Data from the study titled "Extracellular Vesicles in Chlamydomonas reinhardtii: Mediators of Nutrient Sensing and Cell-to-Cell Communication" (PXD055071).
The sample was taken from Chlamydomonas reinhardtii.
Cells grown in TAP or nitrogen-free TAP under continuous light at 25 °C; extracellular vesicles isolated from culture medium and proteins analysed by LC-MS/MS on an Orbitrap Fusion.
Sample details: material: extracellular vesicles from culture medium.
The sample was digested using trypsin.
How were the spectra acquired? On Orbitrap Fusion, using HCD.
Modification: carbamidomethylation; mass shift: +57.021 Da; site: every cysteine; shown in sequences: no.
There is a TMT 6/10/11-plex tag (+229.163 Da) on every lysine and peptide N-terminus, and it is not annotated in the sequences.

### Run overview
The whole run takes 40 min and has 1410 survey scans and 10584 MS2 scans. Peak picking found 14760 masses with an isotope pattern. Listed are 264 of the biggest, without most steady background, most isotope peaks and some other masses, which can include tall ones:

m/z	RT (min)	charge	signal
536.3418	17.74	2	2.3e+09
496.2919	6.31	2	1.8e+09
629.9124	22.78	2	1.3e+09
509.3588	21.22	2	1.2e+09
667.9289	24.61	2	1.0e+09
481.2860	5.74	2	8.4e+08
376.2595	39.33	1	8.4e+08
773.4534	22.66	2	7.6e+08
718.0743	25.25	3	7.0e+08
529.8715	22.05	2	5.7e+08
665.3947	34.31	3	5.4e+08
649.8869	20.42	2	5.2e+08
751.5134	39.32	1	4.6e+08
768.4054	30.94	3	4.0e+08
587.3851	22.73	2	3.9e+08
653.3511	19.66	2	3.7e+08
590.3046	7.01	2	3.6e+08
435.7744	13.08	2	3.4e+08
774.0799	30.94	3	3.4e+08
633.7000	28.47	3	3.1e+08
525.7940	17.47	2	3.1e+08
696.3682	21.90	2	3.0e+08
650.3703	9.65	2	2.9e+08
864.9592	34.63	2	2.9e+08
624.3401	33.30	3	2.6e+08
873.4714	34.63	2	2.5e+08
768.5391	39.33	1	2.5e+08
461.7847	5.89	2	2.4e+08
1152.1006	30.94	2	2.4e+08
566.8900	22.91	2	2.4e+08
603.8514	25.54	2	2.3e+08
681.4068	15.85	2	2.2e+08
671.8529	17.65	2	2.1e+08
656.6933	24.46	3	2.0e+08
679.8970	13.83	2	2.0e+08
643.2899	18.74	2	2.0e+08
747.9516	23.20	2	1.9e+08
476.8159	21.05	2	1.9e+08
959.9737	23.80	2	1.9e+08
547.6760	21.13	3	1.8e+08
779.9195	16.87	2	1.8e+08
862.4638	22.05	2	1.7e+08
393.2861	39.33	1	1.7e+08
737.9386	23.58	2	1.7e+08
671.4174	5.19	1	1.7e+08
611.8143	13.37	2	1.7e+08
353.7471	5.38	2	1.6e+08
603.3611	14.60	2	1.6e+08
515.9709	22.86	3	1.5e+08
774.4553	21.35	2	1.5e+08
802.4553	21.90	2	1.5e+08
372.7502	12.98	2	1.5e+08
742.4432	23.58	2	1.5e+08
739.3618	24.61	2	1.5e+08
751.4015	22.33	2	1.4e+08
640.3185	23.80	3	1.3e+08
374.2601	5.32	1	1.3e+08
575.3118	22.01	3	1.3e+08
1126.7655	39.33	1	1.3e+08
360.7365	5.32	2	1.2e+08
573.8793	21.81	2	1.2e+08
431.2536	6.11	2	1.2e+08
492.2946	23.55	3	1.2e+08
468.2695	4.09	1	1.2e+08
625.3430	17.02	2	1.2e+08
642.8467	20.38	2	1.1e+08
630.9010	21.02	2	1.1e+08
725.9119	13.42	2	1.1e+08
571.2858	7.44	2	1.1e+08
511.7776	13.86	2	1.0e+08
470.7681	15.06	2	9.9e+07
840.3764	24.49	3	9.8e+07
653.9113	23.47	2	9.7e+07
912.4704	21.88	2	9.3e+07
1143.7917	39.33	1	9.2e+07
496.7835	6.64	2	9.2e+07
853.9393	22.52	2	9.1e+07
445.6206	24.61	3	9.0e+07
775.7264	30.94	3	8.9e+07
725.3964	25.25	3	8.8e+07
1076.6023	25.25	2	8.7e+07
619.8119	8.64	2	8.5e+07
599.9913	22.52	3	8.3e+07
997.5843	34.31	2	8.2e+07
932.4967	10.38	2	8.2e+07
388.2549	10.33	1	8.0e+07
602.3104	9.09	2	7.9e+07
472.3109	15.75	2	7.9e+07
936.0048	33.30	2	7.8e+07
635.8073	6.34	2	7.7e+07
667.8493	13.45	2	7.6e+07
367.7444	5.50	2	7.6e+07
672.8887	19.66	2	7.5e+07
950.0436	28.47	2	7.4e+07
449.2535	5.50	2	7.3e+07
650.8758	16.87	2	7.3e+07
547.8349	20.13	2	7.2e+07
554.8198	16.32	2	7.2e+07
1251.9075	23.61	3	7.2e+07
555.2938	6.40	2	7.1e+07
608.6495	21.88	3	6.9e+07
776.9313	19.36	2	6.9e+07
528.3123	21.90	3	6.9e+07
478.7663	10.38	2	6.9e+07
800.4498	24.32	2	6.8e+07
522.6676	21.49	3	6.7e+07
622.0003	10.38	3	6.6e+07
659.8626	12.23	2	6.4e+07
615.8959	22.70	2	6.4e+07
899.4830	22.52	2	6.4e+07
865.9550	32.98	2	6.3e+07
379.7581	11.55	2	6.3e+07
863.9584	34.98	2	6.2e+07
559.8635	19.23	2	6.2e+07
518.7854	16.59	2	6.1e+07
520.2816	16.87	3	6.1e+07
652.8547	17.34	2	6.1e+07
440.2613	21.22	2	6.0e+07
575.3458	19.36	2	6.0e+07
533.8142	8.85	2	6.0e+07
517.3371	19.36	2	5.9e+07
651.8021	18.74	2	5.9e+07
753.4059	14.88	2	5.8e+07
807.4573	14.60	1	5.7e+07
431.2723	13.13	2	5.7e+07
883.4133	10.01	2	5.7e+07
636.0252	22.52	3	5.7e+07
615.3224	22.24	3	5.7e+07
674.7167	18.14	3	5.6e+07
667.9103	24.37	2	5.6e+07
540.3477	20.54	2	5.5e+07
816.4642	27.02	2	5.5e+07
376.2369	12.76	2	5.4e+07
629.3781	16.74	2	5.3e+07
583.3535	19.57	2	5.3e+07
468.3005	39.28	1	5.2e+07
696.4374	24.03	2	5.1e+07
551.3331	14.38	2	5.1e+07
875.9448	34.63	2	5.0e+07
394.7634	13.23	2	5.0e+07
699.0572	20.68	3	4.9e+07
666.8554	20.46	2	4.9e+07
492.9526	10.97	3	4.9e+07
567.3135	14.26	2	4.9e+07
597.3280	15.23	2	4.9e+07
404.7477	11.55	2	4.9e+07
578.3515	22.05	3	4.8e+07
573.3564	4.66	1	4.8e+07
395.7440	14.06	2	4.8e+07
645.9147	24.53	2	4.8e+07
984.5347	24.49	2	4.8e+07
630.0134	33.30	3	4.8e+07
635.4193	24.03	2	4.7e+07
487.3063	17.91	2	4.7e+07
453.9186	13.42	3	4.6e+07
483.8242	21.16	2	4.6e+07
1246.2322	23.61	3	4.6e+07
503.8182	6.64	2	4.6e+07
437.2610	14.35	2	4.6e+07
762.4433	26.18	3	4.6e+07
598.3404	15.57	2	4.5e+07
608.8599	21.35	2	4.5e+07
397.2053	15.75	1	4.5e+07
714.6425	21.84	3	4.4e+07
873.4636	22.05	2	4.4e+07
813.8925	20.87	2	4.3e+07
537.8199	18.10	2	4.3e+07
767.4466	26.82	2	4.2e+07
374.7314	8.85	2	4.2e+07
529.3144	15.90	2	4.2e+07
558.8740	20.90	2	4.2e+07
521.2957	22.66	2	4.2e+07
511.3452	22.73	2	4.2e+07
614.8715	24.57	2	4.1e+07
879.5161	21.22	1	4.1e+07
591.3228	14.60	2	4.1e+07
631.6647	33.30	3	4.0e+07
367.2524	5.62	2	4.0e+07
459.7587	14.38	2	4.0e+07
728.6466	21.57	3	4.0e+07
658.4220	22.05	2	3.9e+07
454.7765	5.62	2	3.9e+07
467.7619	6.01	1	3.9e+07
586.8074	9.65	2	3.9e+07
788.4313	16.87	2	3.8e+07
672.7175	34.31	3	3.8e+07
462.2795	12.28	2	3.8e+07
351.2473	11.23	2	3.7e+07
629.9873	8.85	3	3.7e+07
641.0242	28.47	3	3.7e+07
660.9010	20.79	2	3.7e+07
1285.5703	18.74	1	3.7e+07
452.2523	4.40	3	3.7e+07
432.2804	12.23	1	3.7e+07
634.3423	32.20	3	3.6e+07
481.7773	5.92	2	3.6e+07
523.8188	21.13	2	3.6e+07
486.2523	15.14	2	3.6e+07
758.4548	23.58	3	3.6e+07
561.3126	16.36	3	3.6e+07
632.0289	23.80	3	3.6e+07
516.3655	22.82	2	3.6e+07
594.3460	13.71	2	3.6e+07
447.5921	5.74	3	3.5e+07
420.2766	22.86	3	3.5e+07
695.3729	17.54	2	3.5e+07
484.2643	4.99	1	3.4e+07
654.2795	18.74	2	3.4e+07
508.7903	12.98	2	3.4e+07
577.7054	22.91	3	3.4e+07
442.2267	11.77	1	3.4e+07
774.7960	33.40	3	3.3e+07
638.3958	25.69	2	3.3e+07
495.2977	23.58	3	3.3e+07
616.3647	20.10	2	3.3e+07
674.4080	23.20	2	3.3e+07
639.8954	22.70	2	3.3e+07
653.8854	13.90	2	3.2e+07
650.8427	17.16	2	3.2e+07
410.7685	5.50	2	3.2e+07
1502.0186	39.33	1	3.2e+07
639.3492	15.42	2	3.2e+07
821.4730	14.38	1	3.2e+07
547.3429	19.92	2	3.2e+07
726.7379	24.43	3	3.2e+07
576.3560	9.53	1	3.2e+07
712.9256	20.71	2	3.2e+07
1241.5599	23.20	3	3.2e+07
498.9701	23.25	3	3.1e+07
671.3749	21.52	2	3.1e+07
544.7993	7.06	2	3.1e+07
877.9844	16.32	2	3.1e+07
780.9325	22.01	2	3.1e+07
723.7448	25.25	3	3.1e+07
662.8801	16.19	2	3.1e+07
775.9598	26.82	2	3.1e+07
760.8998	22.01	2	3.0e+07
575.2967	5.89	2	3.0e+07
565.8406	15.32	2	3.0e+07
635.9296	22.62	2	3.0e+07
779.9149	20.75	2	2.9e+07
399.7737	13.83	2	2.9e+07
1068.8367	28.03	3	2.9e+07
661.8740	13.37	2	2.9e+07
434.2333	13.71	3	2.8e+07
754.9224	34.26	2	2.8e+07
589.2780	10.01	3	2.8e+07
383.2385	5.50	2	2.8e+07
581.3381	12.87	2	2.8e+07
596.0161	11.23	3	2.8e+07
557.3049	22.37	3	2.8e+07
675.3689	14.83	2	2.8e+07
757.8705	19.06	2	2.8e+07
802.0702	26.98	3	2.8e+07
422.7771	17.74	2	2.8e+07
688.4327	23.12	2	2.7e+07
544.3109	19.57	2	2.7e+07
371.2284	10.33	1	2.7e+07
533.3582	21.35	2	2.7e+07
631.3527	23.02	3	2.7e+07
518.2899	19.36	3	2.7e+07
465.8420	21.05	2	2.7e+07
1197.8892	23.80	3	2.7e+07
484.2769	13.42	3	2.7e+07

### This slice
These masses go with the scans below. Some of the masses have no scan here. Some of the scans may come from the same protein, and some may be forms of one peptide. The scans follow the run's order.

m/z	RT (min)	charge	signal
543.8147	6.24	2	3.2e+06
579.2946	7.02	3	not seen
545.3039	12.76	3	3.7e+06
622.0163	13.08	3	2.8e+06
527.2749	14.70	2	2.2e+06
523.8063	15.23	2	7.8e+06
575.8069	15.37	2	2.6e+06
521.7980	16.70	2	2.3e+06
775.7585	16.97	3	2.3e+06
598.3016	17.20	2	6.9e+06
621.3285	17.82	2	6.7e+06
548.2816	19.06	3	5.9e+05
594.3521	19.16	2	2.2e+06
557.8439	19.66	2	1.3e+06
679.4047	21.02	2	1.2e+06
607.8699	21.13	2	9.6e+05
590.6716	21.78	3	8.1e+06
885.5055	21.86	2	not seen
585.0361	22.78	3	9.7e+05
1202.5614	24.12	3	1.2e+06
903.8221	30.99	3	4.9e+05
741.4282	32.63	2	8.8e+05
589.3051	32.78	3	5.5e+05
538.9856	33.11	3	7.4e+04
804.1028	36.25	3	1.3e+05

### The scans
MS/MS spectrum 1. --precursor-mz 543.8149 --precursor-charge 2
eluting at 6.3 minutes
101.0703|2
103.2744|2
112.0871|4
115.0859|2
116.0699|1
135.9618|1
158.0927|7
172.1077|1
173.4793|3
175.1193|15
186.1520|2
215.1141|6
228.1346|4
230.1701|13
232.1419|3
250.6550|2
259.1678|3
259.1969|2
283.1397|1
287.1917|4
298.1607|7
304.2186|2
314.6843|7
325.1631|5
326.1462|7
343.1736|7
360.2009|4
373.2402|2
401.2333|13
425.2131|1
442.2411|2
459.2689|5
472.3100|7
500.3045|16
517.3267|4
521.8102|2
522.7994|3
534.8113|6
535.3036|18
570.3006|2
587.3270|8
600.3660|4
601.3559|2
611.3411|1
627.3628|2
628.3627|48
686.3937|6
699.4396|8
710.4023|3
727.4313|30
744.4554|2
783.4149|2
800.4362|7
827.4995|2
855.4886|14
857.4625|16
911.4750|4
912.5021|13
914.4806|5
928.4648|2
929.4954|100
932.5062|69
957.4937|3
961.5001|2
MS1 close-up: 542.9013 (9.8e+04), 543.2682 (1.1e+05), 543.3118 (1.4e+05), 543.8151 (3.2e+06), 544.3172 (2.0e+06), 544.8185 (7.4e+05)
Matches:
1. GNVQVQGR: almost certain, 99%
From: argininosuccinate synthase (CHLRE_09g416050v5, A8J506)
Fragment ions: 628.3627 -> b4, 727.4313 -> b5, 535.3036 -> p-NH3^2+, 500.3045 -> b3, 175.1193 -> y1, 855.4886 -> b6, 230.1701 -> cleaved tag, 912.5021 -> b7, 401.2333 -> b2, 699.4396 -> a5, 587.3270 -> y5, 472.3100 -> a3, 800.4362 -> y7, 158.0927 -> y1-NH3, 343.1736 -> y3-NH3, 215.1141 -> y2-NH3, 534.8113 -> p-H2O^2+, 686.3937 -> y6, 459.2689 -> y4, 600.3660 -> a4, 287.1917 -> b1, 228.1346 -> int. VQ, 360.2009 -> y3, 112.0871 -> Imm-R-NH3, 232.1419 -> y2, 710.4023 -> b5-NH3, 373.2402 -> a2, 827.4995 -> a6, 570.3006 -> y5-NH3, 442.2411 -> y4-NH3, 783.4149 -> y7-NH3, 101.0703 -> Imm-Q, 259.1969 -> a1, 611.3411 -> b4-NH3

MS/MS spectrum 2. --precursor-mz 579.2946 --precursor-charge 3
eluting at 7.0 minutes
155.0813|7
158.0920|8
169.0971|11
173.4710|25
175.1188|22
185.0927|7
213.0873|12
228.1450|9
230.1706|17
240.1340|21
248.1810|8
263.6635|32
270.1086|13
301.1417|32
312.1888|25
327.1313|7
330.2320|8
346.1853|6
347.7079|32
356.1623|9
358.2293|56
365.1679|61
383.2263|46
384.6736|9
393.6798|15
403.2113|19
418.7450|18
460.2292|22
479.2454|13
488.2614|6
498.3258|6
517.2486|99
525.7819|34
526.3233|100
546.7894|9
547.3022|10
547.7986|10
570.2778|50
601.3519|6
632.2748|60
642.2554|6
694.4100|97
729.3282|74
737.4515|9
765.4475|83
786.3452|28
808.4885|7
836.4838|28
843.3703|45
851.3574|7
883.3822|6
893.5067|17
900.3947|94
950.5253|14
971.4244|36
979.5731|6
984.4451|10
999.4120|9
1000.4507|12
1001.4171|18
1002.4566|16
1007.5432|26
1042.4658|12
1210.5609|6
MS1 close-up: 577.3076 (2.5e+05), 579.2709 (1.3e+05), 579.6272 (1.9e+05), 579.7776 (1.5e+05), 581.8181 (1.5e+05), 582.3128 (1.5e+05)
Matches:
1. QPAPAAAGGGPDGGGGGGR: almost certain, 99%
From: PPPDE domain-containing protein (CHLRE_16g662450v5, A0A2K3CTN3)
Fragment ions: 526.3233 -> b3, 517.2486 -> y7, 694.4100 -> b5, 900.3947 -> y12, 765.4475 -> b6, 729.3282 -> y9, 365.1679 -> y9^2+, 632.2748 -> y8, 358.2293 -> b1, 843.3703 -> y11, 971.4244 -> y13, 786.3452 -> y10, 836.4838 -> b7, 1007.5432 -> b10, 460.2292 -> y6, 175.1188 -> y1, 240.1340 -> int. APA, 230.1706 -> cleaved tag, 893.5067 -> b8, 393.6798 -> y10^2+, 950.5253 -> b9, 270.1086 -> int. GPD, 1042.4658 -> y14, 213.0873 -> int. PD, 169.0971 -> int. PA, 356.1623 -> y9-H2O^2+, 384.6736 -> y10-H2O^2+, 737.4515 -> a6, 330.2320 -> a1, 158.0920 -> y1-NH3, 327.1313 -> int. GGPD, 155.0813 -> int. GP, 185.0927 -> int. PD-CO, 808.4885 -> a7, 346.1853 -> y4, 1210.5609 -> y16, 498.3258 -> a3

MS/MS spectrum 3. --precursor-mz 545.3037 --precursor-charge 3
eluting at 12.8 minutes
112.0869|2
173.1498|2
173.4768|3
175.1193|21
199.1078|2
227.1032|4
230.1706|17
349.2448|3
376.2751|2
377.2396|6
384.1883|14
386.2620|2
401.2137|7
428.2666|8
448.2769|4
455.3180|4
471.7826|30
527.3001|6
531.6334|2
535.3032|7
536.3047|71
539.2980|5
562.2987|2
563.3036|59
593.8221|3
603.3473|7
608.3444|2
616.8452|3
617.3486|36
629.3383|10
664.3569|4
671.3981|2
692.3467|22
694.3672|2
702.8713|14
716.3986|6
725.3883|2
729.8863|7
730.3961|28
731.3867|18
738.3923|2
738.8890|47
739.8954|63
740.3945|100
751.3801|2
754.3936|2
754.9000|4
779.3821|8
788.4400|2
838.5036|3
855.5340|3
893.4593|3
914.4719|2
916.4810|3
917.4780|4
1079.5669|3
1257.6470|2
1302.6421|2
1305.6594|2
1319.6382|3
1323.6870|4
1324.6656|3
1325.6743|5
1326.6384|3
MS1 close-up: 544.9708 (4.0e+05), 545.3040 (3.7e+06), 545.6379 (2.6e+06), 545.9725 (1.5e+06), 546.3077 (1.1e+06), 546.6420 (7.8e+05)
Matches:
1. FADESPKPER: almost certain, 99%
From: Pyruvate dehydrogenase E1 component subunit alpha (CHLRE_02g099850v5, A0A2K3E272)
Fragment ions: 536.3047 -> y7^2+, 563.3036 -> b3, 617.3486 -> b7^2+, 471.7826 -> y6^2+, 730.3961 -> b9^2+, 692.3467 -> b4, 175.1193 -> y1, 230.1706 -> cleaved tag, 384.1883 -> y3-NH3, 629.3383 -> y9^2+, 428.2666 -> y5^2+, 779.3821 -> b5, 401.2137 -> y3, 535.3032 -> a3, 527.3001 -> y7-H2O^2+, 377.2396 -> b1, 539.2980 -> p-H2O^3+, 448.2769 -> b2, 455.3180 -> int. PK, 227.1032 -> int. PE, 838.5036 -> y5-NH3, 593.8221 -> y8^2+, 855.5340 -> y5, 349.2448 -> a1, 671.3981 -> int. ESPK, 608.3444 -> b7-H2O^2+, 112.0869 -> Imm-R-NH3, 751.3801 -> a5, 199.1078 -> int. PE-CO

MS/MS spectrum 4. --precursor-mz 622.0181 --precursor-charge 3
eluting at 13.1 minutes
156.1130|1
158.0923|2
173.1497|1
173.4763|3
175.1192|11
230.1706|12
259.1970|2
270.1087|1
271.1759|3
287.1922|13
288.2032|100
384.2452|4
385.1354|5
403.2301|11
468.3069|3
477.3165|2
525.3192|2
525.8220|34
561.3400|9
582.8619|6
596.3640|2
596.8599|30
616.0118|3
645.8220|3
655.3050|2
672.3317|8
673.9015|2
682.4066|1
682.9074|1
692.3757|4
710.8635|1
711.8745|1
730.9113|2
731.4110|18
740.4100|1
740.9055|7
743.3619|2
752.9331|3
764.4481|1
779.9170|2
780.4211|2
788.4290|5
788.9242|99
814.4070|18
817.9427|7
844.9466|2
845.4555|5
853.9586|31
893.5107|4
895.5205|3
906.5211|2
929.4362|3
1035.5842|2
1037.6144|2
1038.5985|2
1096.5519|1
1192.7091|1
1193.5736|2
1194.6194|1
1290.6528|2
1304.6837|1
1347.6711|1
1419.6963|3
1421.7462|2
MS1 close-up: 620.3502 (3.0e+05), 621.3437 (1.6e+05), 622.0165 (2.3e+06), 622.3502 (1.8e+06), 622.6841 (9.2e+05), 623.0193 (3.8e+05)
Matches:
1. GPPPKDAAPGDDLR: almost certain, 99%
From: Calpain catalytic domain-containing protein (CHLRE_02g112300v5, A0A2K3E334)
Fragment ions: 288.2032 -> y2, 788.9242 -> b12^2+, 525.8220 -> b6^2+, 596.8599 -> b8^2+, 731.4110 -> b11^2+, 814.4070 -> y8, 287.1922 -> b1, 230.1706 -> cleaved tag, 403.2301 -> y3, 175.1192 -> y1, 561.3400 -> b7^2+, 672.3317 -> y6, 740.9055 -> y12^2+, 385.1354 -> int. PGDD, 384.2452 -> b2, 692.3757 -> y11^2+, 271.1759 -> y2-NH3, 616.0118 -> p-H2O^3+, 929.4362 -> y9, 468.3069 -> b5^2+, 259.1970 -> a1, 780.4211 -> b12-H2O^2+ isotope, 655.3050 -> y6-NH3, 779.9170 -> b12-H2O^2+, 158.0923 -> y1-NH3, 673.9015 -> b10^2+, 1192.7091 -> b8, 270.1087 -> int. PGD, 764.4481 -> int. PPPKD

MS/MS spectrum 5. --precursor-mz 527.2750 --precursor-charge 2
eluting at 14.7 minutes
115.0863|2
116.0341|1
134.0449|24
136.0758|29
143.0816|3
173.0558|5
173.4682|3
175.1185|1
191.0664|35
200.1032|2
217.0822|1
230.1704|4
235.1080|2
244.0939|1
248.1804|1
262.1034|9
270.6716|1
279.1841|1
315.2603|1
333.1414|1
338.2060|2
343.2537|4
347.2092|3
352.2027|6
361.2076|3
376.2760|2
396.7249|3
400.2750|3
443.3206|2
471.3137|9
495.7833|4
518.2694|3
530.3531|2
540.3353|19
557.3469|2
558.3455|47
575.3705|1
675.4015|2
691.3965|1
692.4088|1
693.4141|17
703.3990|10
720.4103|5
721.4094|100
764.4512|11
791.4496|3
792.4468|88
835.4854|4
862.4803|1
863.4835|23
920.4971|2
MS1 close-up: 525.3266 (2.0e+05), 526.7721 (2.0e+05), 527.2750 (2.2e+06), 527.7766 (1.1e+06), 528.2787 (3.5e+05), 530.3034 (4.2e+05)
Matches: no reliable match

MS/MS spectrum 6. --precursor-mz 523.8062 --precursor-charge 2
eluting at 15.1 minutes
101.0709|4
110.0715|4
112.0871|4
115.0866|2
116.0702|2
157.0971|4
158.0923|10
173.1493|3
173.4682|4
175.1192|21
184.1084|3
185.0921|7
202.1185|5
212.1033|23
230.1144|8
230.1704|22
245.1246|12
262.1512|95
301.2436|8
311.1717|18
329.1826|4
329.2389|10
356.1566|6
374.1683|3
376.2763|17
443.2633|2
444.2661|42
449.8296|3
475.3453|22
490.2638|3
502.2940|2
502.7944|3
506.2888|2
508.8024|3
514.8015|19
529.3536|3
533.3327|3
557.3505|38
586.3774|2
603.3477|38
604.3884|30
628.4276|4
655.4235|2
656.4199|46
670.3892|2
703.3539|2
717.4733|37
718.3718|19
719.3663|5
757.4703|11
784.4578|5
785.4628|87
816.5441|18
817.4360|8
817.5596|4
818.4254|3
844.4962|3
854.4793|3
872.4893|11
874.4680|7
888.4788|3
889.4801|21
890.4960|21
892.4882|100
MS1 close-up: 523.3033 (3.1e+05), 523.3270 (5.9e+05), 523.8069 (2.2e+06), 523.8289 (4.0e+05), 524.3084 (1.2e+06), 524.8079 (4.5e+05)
Matches:
1. VDLVESR: almost certain, 99%
From: argininosuccinate synthase (CHLRE_09g416050v5, A8J506)
Fragment ions: 262.1512 -> y2, 785.4628 -> b5, 656.4199 -> b4, 444.2661 -> b2, 603.3477 -> y5, 557.3505 -> b3, 230.1704 -> cleaved tag, 175.1192 -> y1, 718.3718 -> y6, 514.8015 -> p-H2O^2+, 245.1246 -> y2-NH3, 872.4893 -> b6, 757.4703 -> a5, 329.2389 -> b1, 158.0923 -> y1-NH3, 301.2436 -> a1, 628.4276 -> a4, 112.0871 -> Imm-R-NH3, 844.4962 -> a6, 374.1683 -> y3-NH3, 529.3536 -> a3, 854.4793 -> b6-H2O, 490.2638 -> y4

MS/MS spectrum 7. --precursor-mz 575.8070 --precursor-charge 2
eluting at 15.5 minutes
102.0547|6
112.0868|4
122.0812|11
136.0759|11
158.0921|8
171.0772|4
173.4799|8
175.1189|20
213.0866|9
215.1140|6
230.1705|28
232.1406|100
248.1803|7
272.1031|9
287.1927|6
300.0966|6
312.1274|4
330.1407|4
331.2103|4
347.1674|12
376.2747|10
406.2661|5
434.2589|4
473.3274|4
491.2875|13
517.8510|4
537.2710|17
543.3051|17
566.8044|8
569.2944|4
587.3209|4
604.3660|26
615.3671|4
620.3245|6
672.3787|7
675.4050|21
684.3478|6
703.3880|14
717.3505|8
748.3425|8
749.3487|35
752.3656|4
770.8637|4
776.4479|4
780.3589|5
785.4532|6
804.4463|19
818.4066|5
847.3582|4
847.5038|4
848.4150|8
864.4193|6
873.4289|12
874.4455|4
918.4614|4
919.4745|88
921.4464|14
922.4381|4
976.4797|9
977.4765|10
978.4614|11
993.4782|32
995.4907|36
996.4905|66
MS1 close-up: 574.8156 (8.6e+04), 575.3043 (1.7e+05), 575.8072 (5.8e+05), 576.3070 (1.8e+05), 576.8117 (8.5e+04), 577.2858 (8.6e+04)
Matches:
1. GFGIAEDGR: almost certain, 99%
From: Pyruvate dehydrogenase E1 component subunit alpha (CHLRE_02g099850v5, A0A2K3E272)
Fragment ions: 232.1406 -> y2, 919.4745 -> b7, 230.1705 -> cleaved tag, 604.3660 -> b4, 675.4050 -> b5, 175.1189 -> y1, 804.4463 -> b6, 491.2875 -> b3, 347.1674 -> y3, 977.4765 -> b8 isotope, 976.4797 -> b8, 717.3505 -> y7, 566.8044 -> p-H2O^2+, 158.0921 -> y1-NH3, 287.1927 -> b1, 215.1140 -> y2-NH3, 864.4193 -> y8, 102.0547 -> Imm-E, 406.2661 -> a2, 776.4479 -> a6, 112.0868 -> Imm-R-NH3, 434.2589 -> b2, 330.1407 -> y3-NH3

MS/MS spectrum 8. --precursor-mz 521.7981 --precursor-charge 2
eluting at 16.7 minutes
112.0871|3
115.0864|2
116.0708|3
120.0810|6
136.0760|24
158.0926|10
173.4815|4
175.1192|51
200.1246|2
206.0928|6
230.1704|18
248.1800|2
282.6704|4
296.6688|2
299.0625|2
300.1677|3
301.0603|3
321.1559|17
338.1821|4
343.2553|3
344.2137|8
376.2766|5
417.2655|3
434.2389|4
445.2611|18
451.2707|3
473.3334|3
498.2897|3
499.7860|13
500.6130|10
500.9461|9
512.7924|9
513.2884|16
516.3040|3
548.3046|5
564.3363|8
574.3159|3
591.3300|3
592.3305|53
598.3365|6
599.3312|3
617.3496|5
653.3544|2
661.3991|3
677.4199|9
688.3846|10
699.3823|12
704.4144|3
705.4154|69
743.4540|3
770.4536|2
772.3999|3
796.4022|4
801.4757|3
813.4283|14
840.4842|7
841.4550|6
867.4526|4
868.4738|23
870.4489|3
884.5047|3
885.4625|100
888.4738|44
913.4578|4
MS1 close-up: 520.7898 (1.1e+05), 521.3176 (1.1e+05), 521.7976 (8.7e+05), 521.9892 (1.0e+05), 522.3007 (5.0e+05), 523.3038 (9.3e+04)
Matches: no peptide assigned

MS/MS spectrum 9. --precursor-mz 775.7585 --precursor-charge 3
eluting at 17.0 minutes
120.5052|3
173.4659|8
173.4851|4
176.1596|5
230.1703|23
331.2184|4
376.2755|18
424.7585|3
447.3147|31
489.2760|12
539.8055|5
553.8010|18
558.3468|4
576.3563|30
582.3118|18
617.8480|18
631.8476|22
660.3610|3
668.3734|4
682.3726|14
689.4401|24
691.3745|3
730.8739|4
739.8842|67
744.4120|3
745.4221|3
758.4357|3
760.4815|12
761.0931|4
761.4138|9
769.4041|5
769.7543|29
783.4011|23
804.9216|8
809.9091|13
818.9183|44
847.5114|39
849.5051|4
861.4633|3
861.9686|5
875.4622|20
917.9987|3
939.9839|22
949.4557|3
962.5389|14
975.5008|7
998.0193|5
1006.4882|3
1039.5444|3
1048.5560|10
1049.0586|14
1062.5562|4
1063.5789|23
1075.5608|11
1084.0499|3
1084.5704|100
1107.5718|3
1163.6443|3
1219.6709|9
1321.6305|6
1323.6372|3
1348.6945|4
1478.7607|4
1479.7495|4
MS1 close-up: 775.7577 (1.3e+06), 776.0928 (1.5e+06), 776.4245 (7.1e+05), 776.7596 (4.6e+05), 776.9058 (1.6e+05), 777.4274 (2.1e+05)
Matches:
1. TCKEEGVTDSALEAK: almost certain, 99%
From: Peroxisomal biogenesis factor 11 (CHLRE_12g540500v5, A0A2K3D6X8)
Fragment ions: 739.8842 -> b9^2+, 818.9183 -> b11^2+, 847.5114 -> y6, 447.3147 -> y2, 576.3563 -> y3, 769.7543 -> p-H2O^3+, 689.4401 -> y4, 783.4011 -> b10^2+, 230.1703 -> cleaved tag, 1063.5789 -> y8, 939.9839 -> b13^2+, 631.8476 -> b7^2+, 875.4622 -> b12^2+, 553.8010 -> b5^2+, 582.3118 -> b6^2+, 376.2755 -> y1, 682.3726 -> b8^2+, 962.5389 -> y7, 809.9091 -> b11-H2O^2+, 760.4815 -> y5, 489.2760 -> b4^2+, 1219.6709 -> y10, 975.5008 -> b14^2+, 998.0193 -> y14^2+, 331.2184 -> b1, 1478.7607 -> b9, 730.8739 -> b9-H2O^2+, 558.3468 -> y3-H2O, 424.7585 -> b3^2+

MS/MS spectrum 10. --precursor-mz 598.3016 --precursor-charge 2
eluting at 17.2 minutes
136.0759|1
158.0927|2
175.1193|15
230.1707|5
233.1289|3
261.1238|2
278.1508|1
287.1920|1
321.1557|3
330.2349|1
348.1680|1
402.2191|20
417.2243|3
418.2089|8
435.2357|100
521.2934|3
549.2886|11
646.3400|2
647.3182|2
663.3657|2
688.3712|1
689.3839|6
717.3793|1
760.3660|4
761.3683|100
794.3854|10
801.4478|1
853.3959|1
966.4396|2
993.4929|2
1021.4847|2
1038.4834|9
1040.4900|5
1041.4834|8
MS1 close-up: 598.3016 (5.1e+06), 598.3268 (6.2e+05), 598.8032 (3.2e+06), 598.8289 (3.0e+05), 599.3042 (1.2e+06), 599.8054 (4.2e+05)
Matches:
1. GDFPDPYR: almost certain, 99%
From: Uncharacterized protein (CHLRE_06g260950v5, A0A2K3DMQ6)
Fragment ions: 761.3683 -> b5, 435.2357 -> y3, 402.2191 -> b2, 175.1193 -> y1, 549.2886 -> b3, 794.3854 -> y6, 418.2089 -> y3-NH3, 230.1707 -> cleaved tag, 417.2243 -> y3-H2O, 521.2934 -> a3, 321.1557 -> y2-NH3, 233.1289 -> int. PY-CO, 1021.4847 -> b7, 261.1238 -> int. PY, 993.4929 -> a7, 646.3400 -> b4, 647.3182 -> y5, 158.0927 -> y1-NH3, 287.1920 -> b1, 136.0759 -> Imm-Y

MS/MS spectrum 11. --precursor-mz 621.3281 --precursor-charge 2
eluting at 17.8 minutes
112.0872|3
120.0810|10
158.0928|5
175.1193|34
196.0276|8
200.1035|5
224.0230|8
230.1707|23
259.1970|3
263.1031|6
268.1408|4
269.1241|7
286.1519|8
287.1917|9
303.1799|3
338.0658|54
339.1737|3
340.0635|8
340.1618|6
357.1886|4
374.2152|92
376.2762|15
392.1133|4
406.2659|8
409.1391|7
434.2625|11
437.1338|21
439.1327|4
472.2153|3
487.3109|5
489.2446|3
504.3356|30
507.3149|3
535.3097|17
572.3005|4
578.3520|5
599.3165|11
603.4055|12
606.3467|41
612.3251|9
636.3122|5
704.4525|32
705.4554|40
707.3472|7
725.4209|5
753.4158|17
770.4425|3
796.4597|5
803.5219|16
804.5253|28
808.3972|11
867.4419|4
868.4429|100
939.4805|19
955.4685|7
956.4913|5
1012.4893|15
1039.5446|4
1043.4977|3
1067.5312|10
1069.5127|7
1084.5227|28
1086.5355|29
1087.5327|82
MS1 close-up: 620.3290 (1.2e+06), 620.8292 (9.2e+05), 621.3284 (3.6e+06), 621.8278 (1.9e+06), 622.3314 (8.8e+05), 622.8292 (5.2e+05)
Matches:
1. GFTAFDAQR: almost certain, 99%
From: EF-hand domain-containing protein (CHLRE_03g200000v5, A8IXR2)
Fragment ions: 868.4429 -> b6, 374.2152 -> y3, 606.3467 -> b4, 175.1193 -> y1, 230.1707 -> cleaved tag, 939.4805 -> b7, 753.4158 -> b5, 535.3097 -> b3, 434.2625 -> b2, 808.3972 -> y7, 120.0810 -> Imm-F, 1067.5312 -> b8, 287.1917 -> b1, 612.3251 -> p-H2O^2+, 406.2659 -> a2, 286.1519 -> y2-NH3, 955.4685 -> y8, 707.3472 -> y6, 263.1031 -> int. FD, 158.0928 -> y1-NH3, 636.3122 -> y5, 578.3520 -> a4, 725.4209 -> a5, 200.1035 -> int. AQ, 357.1886 -> y3-NH3, 1039.5446 -> a8, 507.3149 -> a3, 489.2446 -> y4, 472.2153 -> y4-NH3, 303.1799 -> y2, 259.1970 -> a1, 112.0872 -> Imm-R-NH3

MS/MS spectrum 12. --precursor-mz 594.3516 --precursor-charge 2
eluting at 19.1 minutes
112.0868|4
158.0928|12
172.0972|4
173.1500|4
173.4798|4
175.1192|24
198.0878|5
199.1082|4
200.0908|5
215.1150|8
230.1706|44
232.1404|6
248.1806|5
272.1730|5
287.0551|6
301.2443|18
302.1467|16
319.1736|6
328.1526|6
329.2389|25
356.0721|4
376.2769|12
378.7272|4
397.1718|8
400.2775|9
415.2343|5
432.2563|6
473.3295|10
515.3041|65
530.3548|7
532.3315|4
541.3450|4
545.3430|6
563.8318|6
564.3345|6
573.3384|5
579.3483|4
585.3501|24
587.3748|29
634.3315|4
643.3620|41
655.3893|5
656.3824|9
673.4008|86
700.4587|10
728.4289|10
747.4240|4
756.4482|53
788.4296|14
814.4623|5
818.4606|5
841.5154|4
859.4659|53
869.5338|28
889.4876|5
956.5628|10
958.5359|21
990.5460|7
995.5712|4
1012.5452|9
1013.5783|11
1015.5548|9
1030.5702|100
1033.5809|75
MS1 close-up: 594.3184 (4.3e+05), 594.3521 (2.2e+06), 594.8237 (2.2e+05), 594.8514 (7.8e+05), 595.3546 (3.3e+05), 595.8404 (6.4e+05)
Matches:
1. VADQLLSGR: almost certain, 99%
From: Acyl-coenzyme A oxidase (CHLRE_11g467350v5, A0A2K3D821)
Fragment ions: 673.4008 -> y6, 515.3041 -> b3, 756.4482 -> b5, 859.4659 -> y8, 230.1706 -> cleaved tag, 643.3620 -> b4, 869.5338 -> b6, 329.2389 -> b1, 175.1192 -> y1, 585.3501 -> p-H2O^2+, 301.2443 -> a1, 302.1467 -> y3-NH3, 788.4296 -> y7, 158.0928 -> y1-NH3, 1013.5783 -> b8, 956.5628 -> b7, 400.2775 -> b2, 215.1150 -> y2-NH3, 319.1736 -> y3, 432.2563 -> y4, 545.3430 -> y5, 232.1404 -> y2, 655.3893 -> y6-H2O, 415.2343 -> y4-NH3, 112.0868 -> Imm-R-NH3, 995.5712 -> b8-H2O

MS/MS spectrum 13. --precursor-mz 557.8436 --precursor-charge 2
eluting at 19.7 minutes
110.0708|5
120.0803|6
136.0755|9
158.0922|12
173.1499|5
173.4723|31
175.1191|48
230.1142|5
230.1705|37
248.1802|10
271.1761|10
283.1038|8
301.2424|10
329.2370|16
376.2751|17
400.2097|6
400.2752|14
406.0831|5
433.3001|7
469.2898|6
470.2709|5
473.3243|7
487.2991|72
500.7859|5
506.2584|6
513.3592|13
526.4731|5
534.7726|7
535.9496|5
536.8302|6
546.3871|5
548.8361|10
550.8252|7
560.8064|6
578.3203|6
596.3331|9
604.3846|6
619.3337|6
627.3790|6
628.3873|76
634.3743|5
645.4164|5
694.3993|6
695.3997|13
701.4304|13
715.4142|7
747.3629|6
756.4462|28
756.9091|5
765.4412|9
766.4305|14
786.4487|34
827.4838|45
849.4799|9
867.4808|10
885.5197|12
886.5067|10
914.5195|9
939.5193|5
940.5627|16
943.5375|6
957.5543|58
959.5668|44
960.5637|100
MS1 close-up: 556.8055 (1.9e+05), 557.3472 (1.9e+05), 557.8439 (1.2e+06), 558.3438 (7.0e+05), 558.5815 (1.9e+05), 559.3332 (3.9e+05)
Matches:
1. VALDQALR: highly likely, 90%
From: MI domain-containing protein (CHLRE_09g415800v5, A0A2K3DG12)
Fragment ions: 628.3873 -> b4, 487.2991 -> y4, 175.1191 -> y1, 827.4838 -> b6, 230.1705 -> cleaved tag, 786.4487 -> y7, 756.4462 -> b5, 940.5627 -> b7, 329.2370 -> b1, 400.2752 -> b2, 513.3592 -> b3, 158.0922 -> y1-NH3, 548.8361 -> p-H2O^2+, 301.2424 -> a1, 271.1761 -> y2-NH3, 715.4142 -> y6, 469.2898 -> y4-H2O, 470.2709 -> y4-NH3

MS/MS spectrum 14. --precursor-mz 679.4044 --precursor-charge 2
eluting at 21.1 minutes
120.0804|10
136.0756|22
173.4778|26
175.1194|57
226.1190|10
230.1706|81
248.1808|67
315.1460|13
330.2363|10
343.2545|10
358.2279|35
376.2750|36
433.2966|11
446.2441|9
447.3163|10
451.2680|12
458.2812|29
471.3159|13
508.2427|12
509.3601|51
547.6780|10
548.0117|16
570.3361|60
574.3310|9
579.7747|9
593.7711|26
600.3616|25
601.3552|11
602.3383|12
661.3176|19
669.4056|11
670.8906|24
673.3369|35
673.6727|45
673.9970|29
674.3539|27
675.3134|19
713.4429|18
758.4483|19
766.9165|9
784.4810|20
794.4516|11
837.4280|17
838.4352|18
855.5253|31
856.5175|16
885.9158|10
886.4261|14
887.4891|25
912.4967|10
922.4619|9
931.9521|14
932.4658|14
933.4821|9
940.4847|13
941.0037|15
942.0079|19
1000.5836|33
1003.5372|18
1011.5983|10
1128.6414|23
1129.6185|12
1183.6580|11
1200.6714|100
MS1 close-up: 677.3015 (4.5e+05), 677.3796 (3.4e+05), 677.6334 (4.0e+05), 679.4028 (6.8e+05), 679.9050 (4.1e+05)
Matches:
1. QLELAAVGATR: almost certain, 99%
From: BAP29/BAP31 transmembrane domain-containing protein (CHLRE_01g018600v5, A0A2K3E5Z9)
Fragment ions: 230.1706 -> cleaved tag, 175.1194 -> y1, 358.2279 -> b1, 1000.5836 -> y10, 855.5253 -> b6, 600.3616 -> b3, 887.4891 -> y9, 670.8906 -> p-NH3^2+, 784.4810 -> b5, 758.4483 -> y8, 713.4429 -> b4, 471.3159 -> b2, 1011.5983 -> b8, 330.2363 -> a1, 574.3310 -> y6

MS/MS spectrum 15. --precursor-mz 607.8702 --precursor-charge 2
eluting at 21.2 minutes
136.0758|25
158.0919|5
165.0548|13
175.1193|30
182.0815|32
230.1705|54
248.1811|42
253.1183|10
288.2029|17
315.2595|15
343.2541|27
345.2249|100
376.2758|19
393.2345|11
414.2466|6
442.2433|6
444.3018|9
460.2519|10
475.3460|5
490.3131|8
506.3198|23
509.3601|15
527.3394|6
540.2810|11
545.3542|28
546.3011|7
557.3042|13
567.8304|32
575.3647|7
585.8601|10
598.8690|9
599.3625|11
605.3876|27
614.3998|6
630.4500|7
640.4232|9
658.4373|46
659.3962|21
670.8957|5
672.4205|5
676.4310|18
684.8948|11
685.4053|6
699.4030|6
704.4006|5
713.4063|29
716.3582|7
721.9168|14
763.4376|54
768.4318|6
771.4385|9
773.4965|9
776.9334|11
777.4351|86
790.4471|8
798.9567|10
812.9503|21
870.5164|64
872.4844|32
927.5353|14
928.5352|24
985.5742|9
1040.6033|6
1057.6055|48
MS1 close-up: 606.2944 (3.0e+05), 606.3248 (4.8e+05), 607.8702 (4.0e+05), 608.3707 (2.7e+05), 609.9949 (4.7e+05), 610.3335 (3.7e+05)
Matches:
1. ITTLPN(+0.98)GLR: almost certain, 99%
From: mitochondrial processing peptidase (CHLRE_12g523850v5, A8J5P7)
Fragment ions: 345.2249 -> y3, 870.5164 -> b6, 230.1705 -> cleaved tag, 658.4373 -> b4, 872.4844 -> y8, 175.1193 -> y1, 545.3542 -> b3, 343.2541 -> b1, 288.2029 -> y2, 315.2595 -> a1, 927.5353 -> b7, 557.3042 -> y5, 599.3625 -> p-NH3^2+, 540.2810 -> y5-NH3, 460.2519 -> y4, 444.3018 -> b2, 771.4385 -> y7, 640.4232 -> b4-H2O, 598.8690 -> p-H2O^2+, 442.2433 -> y4-H2O, 527.3394 -> b3-H2O, 158.0919 -> y1-NH3

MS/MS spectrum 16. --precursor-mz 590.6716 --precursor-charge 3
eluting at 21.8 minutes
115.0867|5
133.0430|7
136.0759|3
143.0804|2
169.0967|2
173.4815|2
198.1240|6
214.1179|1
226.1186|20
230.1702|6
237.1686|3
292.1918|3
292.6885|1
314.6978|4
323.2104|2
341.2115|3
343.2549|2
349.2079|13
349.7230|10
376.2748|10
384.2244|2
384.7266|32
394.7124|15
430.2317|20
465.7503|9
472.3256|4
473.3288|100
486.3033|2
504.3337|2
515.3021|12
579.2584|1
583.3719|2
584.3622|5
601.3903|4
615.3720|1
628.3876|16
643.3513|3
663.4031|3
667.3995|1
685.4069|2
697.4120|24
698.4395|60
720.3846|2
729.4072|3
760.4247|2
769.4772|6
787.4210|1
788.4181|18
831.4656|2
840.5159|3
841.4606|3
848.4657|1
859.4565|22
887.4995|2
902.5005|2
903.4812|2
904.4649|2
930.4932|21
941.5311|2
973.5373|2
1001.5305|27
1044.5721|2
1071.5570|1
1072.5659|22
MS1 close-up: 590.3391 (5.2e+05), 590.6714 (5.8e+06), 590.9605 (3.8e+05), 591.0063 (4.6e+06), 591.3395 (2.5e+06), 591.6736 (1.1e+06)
Matches:
1. IGDICAAAAPQPK: almost certain, 99%
From: Calpain catalytic domain-containing protein (CHLRE_02g112300v5, A0A2K3E334)
Fragment ions: 473.3288 -> y2, 698.4395 -> y4, 1001.5305 -> b8, 859.4565 -> b6, 1072.5659 -> b9, 930.4932 -> b7, 226.1186 -> int. PQ, 788.4181 -> b5, 628.3876 -> b4, 515.3021 -> b3, 349.7230 -> y4^2+, 376.2748 -> y1, 133.0430 -> Imm-C(cam), 198.1240 -> int. PQ-CO, 230.1702 -> cleaved tag, 769.4772 -> y5, 115.0867 -> int. AA-CO, 584.3622 -> y3-NH3, 601.3903 -> y3, 237.1686 -> y2^2+, 341.2115 -> y4-NH3^2+, 840.5159 -> y6, 902.5005 -> a7, 831.4656 -> a6, 760.4247 -> a5, 343.2549 -> b1, 973.5373 -> a8, 143.0804 -> int. AA, 1044.5721 -> a9, 169.0967 -> int. AP, 214.1179 -> int. AAA

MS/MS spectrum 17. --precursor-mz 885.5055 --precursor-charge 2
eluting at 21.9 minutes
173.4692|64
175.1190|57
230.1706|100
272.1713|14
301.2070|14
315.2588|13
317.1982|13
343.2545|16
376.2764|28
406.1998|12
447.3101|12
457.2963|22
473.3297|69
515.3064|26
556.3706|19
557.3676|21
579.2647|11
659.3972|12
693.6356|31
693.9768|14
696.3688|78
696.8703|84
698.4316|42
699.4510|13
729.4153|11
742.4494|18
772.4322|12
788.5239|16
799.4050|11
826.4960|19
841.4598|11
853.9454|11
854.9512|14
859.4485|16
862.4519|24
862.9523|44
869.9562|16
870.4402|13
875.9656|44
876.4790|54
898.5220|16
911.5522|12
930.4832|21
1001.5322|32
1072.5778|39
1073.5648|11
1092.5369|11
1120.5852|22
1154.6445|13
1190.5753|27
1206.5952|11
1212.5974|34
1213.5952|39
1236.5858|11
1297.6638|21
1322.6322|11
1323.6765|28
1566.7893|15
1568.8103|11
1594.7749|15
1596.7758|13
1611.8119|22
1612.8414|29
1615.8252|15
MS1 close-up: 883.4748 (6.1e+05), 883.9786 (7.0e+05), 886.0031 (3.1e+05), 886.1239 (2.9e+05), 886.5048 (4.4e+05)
The same neutral mass as scan 16, in a different charge state and at about the same time. Recurring here: that scan's b3, b6, b7, b8, b9, y1, y2 and y4.
Matches:
1. IGDICAAAAPQPK: almost certain, 99%
From: Calpain catalytic domain-containing protein (CHLRE_02g112300v5, A0A2K3E334)
Fragment ions: 230.1706 -> cleaved tag, 473.3297 -> y2, 698.4316 -> y4, 1072.5778 -> b9, 1001.5322 -> b8, 376.2764 -> y1, 515.3064 -> b3, 930.4832 -> b7, 1297.6638 -> b11, 343.2545 -> b1, 859.4485 -> b6, 315.2588 -> a1, 911.5522 -> y7, 841.4598 -> b6-H2O

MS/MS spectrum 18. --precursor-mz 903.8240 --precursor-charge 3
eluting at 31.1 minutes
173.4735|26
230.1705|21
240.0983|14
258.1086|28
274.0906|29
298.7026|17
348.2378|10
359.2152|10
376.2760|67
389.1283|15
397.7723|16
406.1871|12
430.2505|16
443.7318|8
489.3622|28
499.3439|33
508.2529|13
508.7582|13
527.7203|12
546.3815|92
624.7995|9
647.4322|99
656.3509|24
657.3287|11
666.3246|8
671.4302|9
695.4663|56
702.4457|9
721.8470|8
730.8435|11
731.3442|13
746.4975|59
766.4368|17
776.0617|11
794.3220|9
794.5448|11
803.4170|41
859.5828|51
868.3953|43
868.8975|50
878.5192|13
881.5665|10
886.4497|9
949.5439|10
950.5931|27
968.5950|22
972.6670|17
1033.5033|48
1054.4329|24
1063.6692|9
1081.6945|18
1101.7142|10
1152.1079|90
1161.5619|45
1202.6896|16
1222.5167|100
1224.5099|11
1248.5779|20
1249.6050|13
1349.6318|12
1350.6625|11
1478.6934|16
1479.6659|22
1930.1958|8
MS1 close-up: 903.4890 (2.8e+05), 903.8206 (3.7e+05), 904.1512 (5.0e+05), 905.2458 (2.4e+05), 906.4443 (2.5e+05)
Matches:
1. EAPEFTEQSTEQEILVTGIK at M+2: almost certain, 99%
From: ATP synthase subunit beta, mitochondrial (ATP2, P38482)
Fragment ions: 647.4322 -> y4, 546.3815 -> y3, 376.2760 -> y1, 746.4975 -> y5, 859.5828 -> y6, 1033.5033 -> b7, 1161.5619 -> b8, 803.4170 -> b5, 258.1086 -> int. EQ, 489.3622 -> y2, 656.3509 -> b4, 230.1705 -> cleaved tag, 1248.5779 -> b9, 972.6670 -> y7, 1478.6934 -> b11, 430.2505 -> b2, 240.0983 -> int. EQ-H2O, 1349.6318 -> b10, 1101.7142 -> y8, 359.2152 -> b1, 886.4497 -> b6-H2O

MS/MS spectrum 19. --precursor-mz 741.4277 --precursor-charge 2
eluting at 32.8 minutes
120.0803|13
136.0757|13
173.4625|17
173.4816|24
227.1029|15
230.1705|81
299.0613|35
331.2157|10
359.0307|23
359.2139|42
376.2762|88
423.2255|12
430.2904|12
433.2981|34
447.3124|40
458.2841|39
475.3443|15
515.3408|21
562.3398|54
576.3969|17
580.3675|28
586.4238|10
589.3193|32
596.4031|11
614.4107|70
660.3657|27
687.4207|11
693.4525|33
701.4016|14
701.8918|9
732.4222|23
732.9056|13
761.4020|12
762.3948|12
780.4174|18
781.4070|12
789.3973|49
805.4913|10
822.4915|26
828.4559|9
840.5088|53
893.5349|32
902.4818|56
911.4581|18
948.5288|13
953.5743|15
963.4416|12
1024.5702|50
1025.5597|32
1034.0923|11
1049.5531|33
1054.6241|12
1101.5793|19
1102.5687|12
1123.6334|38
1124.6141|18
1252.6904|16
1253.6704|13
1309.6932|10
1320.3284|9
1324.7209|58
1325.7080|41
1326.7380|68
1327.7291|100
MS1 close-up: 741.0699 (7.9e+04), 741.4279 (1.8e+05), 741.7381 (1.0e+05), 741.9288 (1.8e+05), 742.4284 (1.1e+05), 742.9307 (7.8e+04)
Matches:
1. EVMAELFGK: almost certain, 99%
From: Pyruvate dehydrogenase E1 component subunit alpha (CHLRE_02g099850v5, A0A2K3E272)
Fragment ions: 376.2762 -> y1, 230.1705 -> cleaved tag, 902.4818 -> b6, 1024.5702 -> y7, 789.3973 -> b5, 359.2139 -> b1, 458.2841 -> b2, 1123.6334 -> y8, 433.2981 -> y2, 693.4525 -> y4, 1049.5531 -> b7, 589.3193 -> b3, 893.5349 -> y6, 580.3675 -> y3, 660.3657 -> b4, 822.4915 -> y5, 732.4222 -> p-H2O^2+, 732.9056 -> p-NH3^2+, 120.0803 -> Imm-F, 430.2904 -> a2, 761.4020 -> a5, 331.2157 -> a1

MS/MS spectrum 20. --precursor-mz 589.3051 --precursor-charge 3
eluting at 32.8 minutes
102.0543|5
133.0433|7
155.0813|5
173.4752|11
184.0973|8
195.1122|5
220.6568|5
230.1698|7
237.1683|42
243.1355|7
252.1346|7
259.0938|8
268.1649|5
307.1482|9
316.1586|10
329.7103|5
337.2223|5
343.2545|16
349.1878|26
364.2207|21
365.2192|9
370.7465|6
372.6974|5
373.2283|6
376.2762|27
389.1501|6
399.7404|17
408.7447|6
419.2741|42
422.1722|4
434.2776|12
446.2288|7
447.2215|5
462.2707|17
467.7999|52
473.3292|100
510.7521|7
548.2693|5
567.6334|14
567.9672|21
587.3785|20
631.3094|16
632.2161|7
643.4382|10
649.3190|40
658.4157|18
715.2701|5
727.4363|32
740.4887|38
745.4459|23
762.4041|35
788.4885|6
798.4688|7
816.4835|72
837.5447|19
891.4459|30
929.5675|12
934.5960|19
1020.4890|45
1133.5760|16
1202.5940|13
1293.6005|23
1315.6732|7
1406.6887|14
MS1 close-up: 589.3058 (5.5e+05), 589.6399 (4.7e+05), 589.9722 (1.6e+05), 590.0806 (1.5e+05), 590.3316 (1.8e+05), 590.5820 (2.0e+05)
Matches: no reliable match

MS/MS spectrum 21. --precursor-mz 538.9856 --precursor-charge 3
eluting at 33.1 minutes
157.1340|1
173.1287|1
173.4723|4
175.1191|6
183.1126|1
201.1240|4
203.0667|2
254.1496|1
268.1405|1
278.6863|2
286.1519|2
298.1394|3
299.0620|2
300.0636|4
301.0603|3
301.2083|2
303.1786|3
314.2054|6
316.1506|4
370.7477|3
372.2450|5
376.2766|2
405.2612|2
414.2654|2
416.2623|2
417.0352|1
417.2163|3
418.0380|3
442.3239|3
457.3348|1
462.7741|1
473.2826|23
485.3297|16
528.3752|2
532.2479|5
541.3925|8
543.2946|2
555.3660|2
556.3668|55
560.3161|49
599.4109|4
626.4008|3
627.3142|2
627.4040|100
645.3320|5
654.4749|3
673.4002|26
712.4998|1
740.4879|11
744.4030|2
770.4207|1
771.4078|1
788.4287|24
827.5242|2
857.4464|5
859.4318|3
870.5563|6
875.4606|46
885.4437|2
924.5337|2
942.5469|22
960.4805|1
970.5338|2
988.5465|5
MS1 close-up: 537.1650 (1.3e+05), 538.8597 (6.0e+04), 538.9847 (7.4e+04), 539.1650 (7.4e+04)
Matches:
1. AALAALSDLSGLQR: almost certain, 99%
From: Acyl-coenzyme A oxidase (CHLRE_11g467350v5, A0A2K3D821)
Fragment ions: 627.4040 -> b5, 556.3668 -> b4, 560.3161 -> y5, 875.4606 -> y8, 673.4002 -> y6, 788.4287 -> y7, 473.2826 -> y4, 942.5469 -> b8, 485.3297 -> b3, 740.4879 -> b6, 175.1191 -> y1, 857.4464 -> y8-H2O, 988.5465 -> y9, 372.2450 -> b2, 201.1240 -> int. LS, 316.1506 -> int. LSD, 599.4109 -> a5, 303.1786 -> y2, 298.1394 -> int. LSD-H2O, 203.0667 -> int. SD, 286.1519 -> y2-NH3, 827.5242 -> b7, 543.2946 -> y5-NH3, 970.5338 -> y9-H2O, 416.2623 -> y3, 301.2083 -> b1, 528.3752 -> a4, 924.5337 -> b8-H2O, 771.4078 -> y7-NH3, 173.1287 -> int. LS-CO, 770.4207 -> y7-H2O, 457.3348 -> a3, 183.1126 -> int. LS-H2O
Further peaks fit a co-eluting peptide: LVVITDVIDQNR, charge 3, m/z 538.65; its peaks: 442.3239 -> b2, 532.2479 -> y4, 541.3925 -> b3, 645.3320 -> y5, 654.4749 -> b4, 744.4030 -> y6, 859.4318 -> y7, 870.5563 -> b6, 960.4805 -> y8

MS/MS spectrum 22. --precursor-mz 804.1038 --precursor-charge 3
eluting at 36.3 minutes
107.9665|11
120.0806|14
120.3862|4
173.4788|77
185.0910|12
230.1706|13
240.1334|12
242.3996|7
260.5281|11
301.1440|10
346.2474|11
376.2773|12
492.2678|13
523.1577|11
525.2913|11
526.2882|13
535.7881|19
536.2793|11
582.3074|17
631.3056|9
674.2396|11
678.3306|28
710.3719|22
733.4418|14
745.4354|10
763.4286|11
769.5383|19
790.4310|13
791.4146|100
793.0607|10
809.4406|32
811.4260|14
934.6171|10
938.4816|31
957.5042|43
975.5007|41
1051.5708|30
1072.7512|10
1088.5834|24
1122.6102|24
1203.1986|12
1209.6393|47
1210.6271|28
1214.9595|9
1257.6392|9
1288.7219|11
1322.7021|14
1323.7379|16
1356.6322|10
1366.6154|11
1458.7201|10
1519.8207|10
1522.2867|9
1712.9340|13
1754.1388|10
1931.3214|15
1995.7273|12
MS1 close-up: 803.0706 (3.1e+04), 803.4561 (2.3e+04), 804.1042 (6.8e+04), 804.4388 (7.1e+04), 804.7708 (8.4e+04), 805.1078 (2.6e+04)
Matches:
1. FDGELPSILSALEVQGHNVR: almost certain, 99%
From: ATP synthase subunit beta, mitochondrial (ATP2, P38482)
Fragment ions: 791.4146 -> b5, 1209.6393 -> y11, 957.5042 -> b7-H2O, 975.5007 -> b7, 809.4406 -> y7, 938.4816 -> y8, 1051.5708 -> y9, 678.3306 -> b4, 1122.6102 -> y10, 1088.5834 -> b8, 710.3719 -> y6, 582.3074 -> y5, 120.0806 -> Imm-F, 526.2882 -> y9^2+, 230.1706 -> cleaved tag, 492.2678 -> b2, 185.0910 -> int. PS, 1288.7219 -> b10, 525.2913 -> y4

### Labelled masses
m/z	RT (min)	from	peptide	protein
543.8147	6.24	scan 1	GNVQVQGR	argininosuccinate synthase (A8J506)
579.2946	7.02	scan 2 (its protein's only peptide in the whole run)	QPAPAAAGGGPDGGGGGGR	PPPDE domain-containing protein (A0A2K3CTN3) (rests on one peptide)
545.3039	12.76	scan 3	FADESPKPER	Pyruvate dehydrogenase E1 component subunit alpha (A0A2K3E272)
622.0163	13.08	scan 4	GPPPKDAAPGDDLR	Calpain catalytic domain-containing protein (A0A2K3E334)
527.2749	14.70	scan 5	no label	-
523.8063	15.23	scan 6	VDLVESR	argininosuccinate synthase (A8J506)
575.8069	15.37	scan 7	GFGIAEDGR	Pyruvate dehydrogenase E1 component subunit alpha (A0A2K3E272)
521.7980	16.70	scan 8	no label	-
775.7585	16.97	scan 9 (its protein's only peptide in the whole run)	TCKEEGVTDSALEAK	Peroxisomal biogenesis factor 11 (A0A2K3D6X8) (rests on one peptide)
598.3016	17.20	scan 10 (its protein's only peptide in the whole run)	GDFPDPYR	Uncharacterized protein (A0A2K3DMQ6) (rests on one peptide)
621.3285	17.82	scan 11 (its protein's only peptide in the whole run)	GFTAFDAQR	EF-hand domain-containing protein (A8IXR2) (rests on one peptide)
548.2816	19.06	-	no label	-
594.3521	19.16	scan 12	VADQLLSGR	Acyl-coenzyme A oxidase (A0A2K3D821)
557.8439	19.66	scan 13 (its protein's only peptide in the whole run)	VALDQALR	MI domain-containing protein (A0A2K3DG12) (rests on one peptide)
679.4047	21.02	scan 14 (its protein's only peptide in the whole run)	QLELAAVGATR	BAP29/BAP31 transmembrane domain-containing protein (A0A2K3E5Z9) (rests on one peptide)
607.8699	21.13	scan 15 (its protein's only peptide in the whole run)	ITTLPN(+0.98)GLR	mitochondrial processing peptidase (A8J5P7) (rests on one peptide)
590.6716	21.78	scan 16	IGDICAAAAPQPK	Calpain catalytic domain-containing protein (A0A2K3E334)
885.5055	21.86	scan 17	IGDICAAAAPQPK	Calpain catalytic domain-containing protein (A0A2K3E334)
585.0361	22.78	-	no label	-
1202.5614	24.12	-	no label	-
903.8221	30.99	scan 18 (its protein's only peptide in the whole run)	EAPEFTEQSTEQEILVTGIK at M+2	ATP2 (rests on one peptide)
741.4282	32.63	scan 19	EVMAELFGK	Pyruvate dehydrogenase E1 component subunit alpha (A0A2K3E272)
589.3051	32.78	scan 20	no label	-
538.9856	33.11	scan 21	AALAALSDLSGLQR	Acyl-coenzyme A oxidase (A0A2K3D821)
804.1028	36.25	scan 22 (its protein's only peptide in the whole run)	FDGELPSILSALEVQGHNVR	ATP2 (rests on one peptide)

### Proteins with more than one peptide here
- Scans 1 and 6: 2 peptides of argininosuccinate synthase (CHLRE_09g416050v5, A8J506). These scans cover residues 296-302 and 386-393 of its 441 residues.
- Scans 3, 7 and 19: 3 peptides of Pyruvate dehydrogenase E1 component subunit alpha (CHLRE_02g099850v5, A0A2K3E272). These scans cover residues 186-194, 420-429 and 442-450 of its 466 residues.
- Scans 4, 16 and 17: 2 peptides of Calpain catalytic domain-containing protein (CHLRE_02g112300v5, A0A2K3E334). These scans cover residues 66-78 and 249-262 of its 449 residues.
- Scans 12 and 21: 2 peptides of Acyl-coenzyme A oxidase (CHLRE_11g467350v5, A0A2K3D821). These scans cover residues 295-303 and 495-508 of its 683 residues.
- Scans 18 and 22: 2 peptides of ATP synthase subunit beta, mitochondrial (ATP2, P38482). These scans cover residues 52-71 and 146-165 of its 574 residues.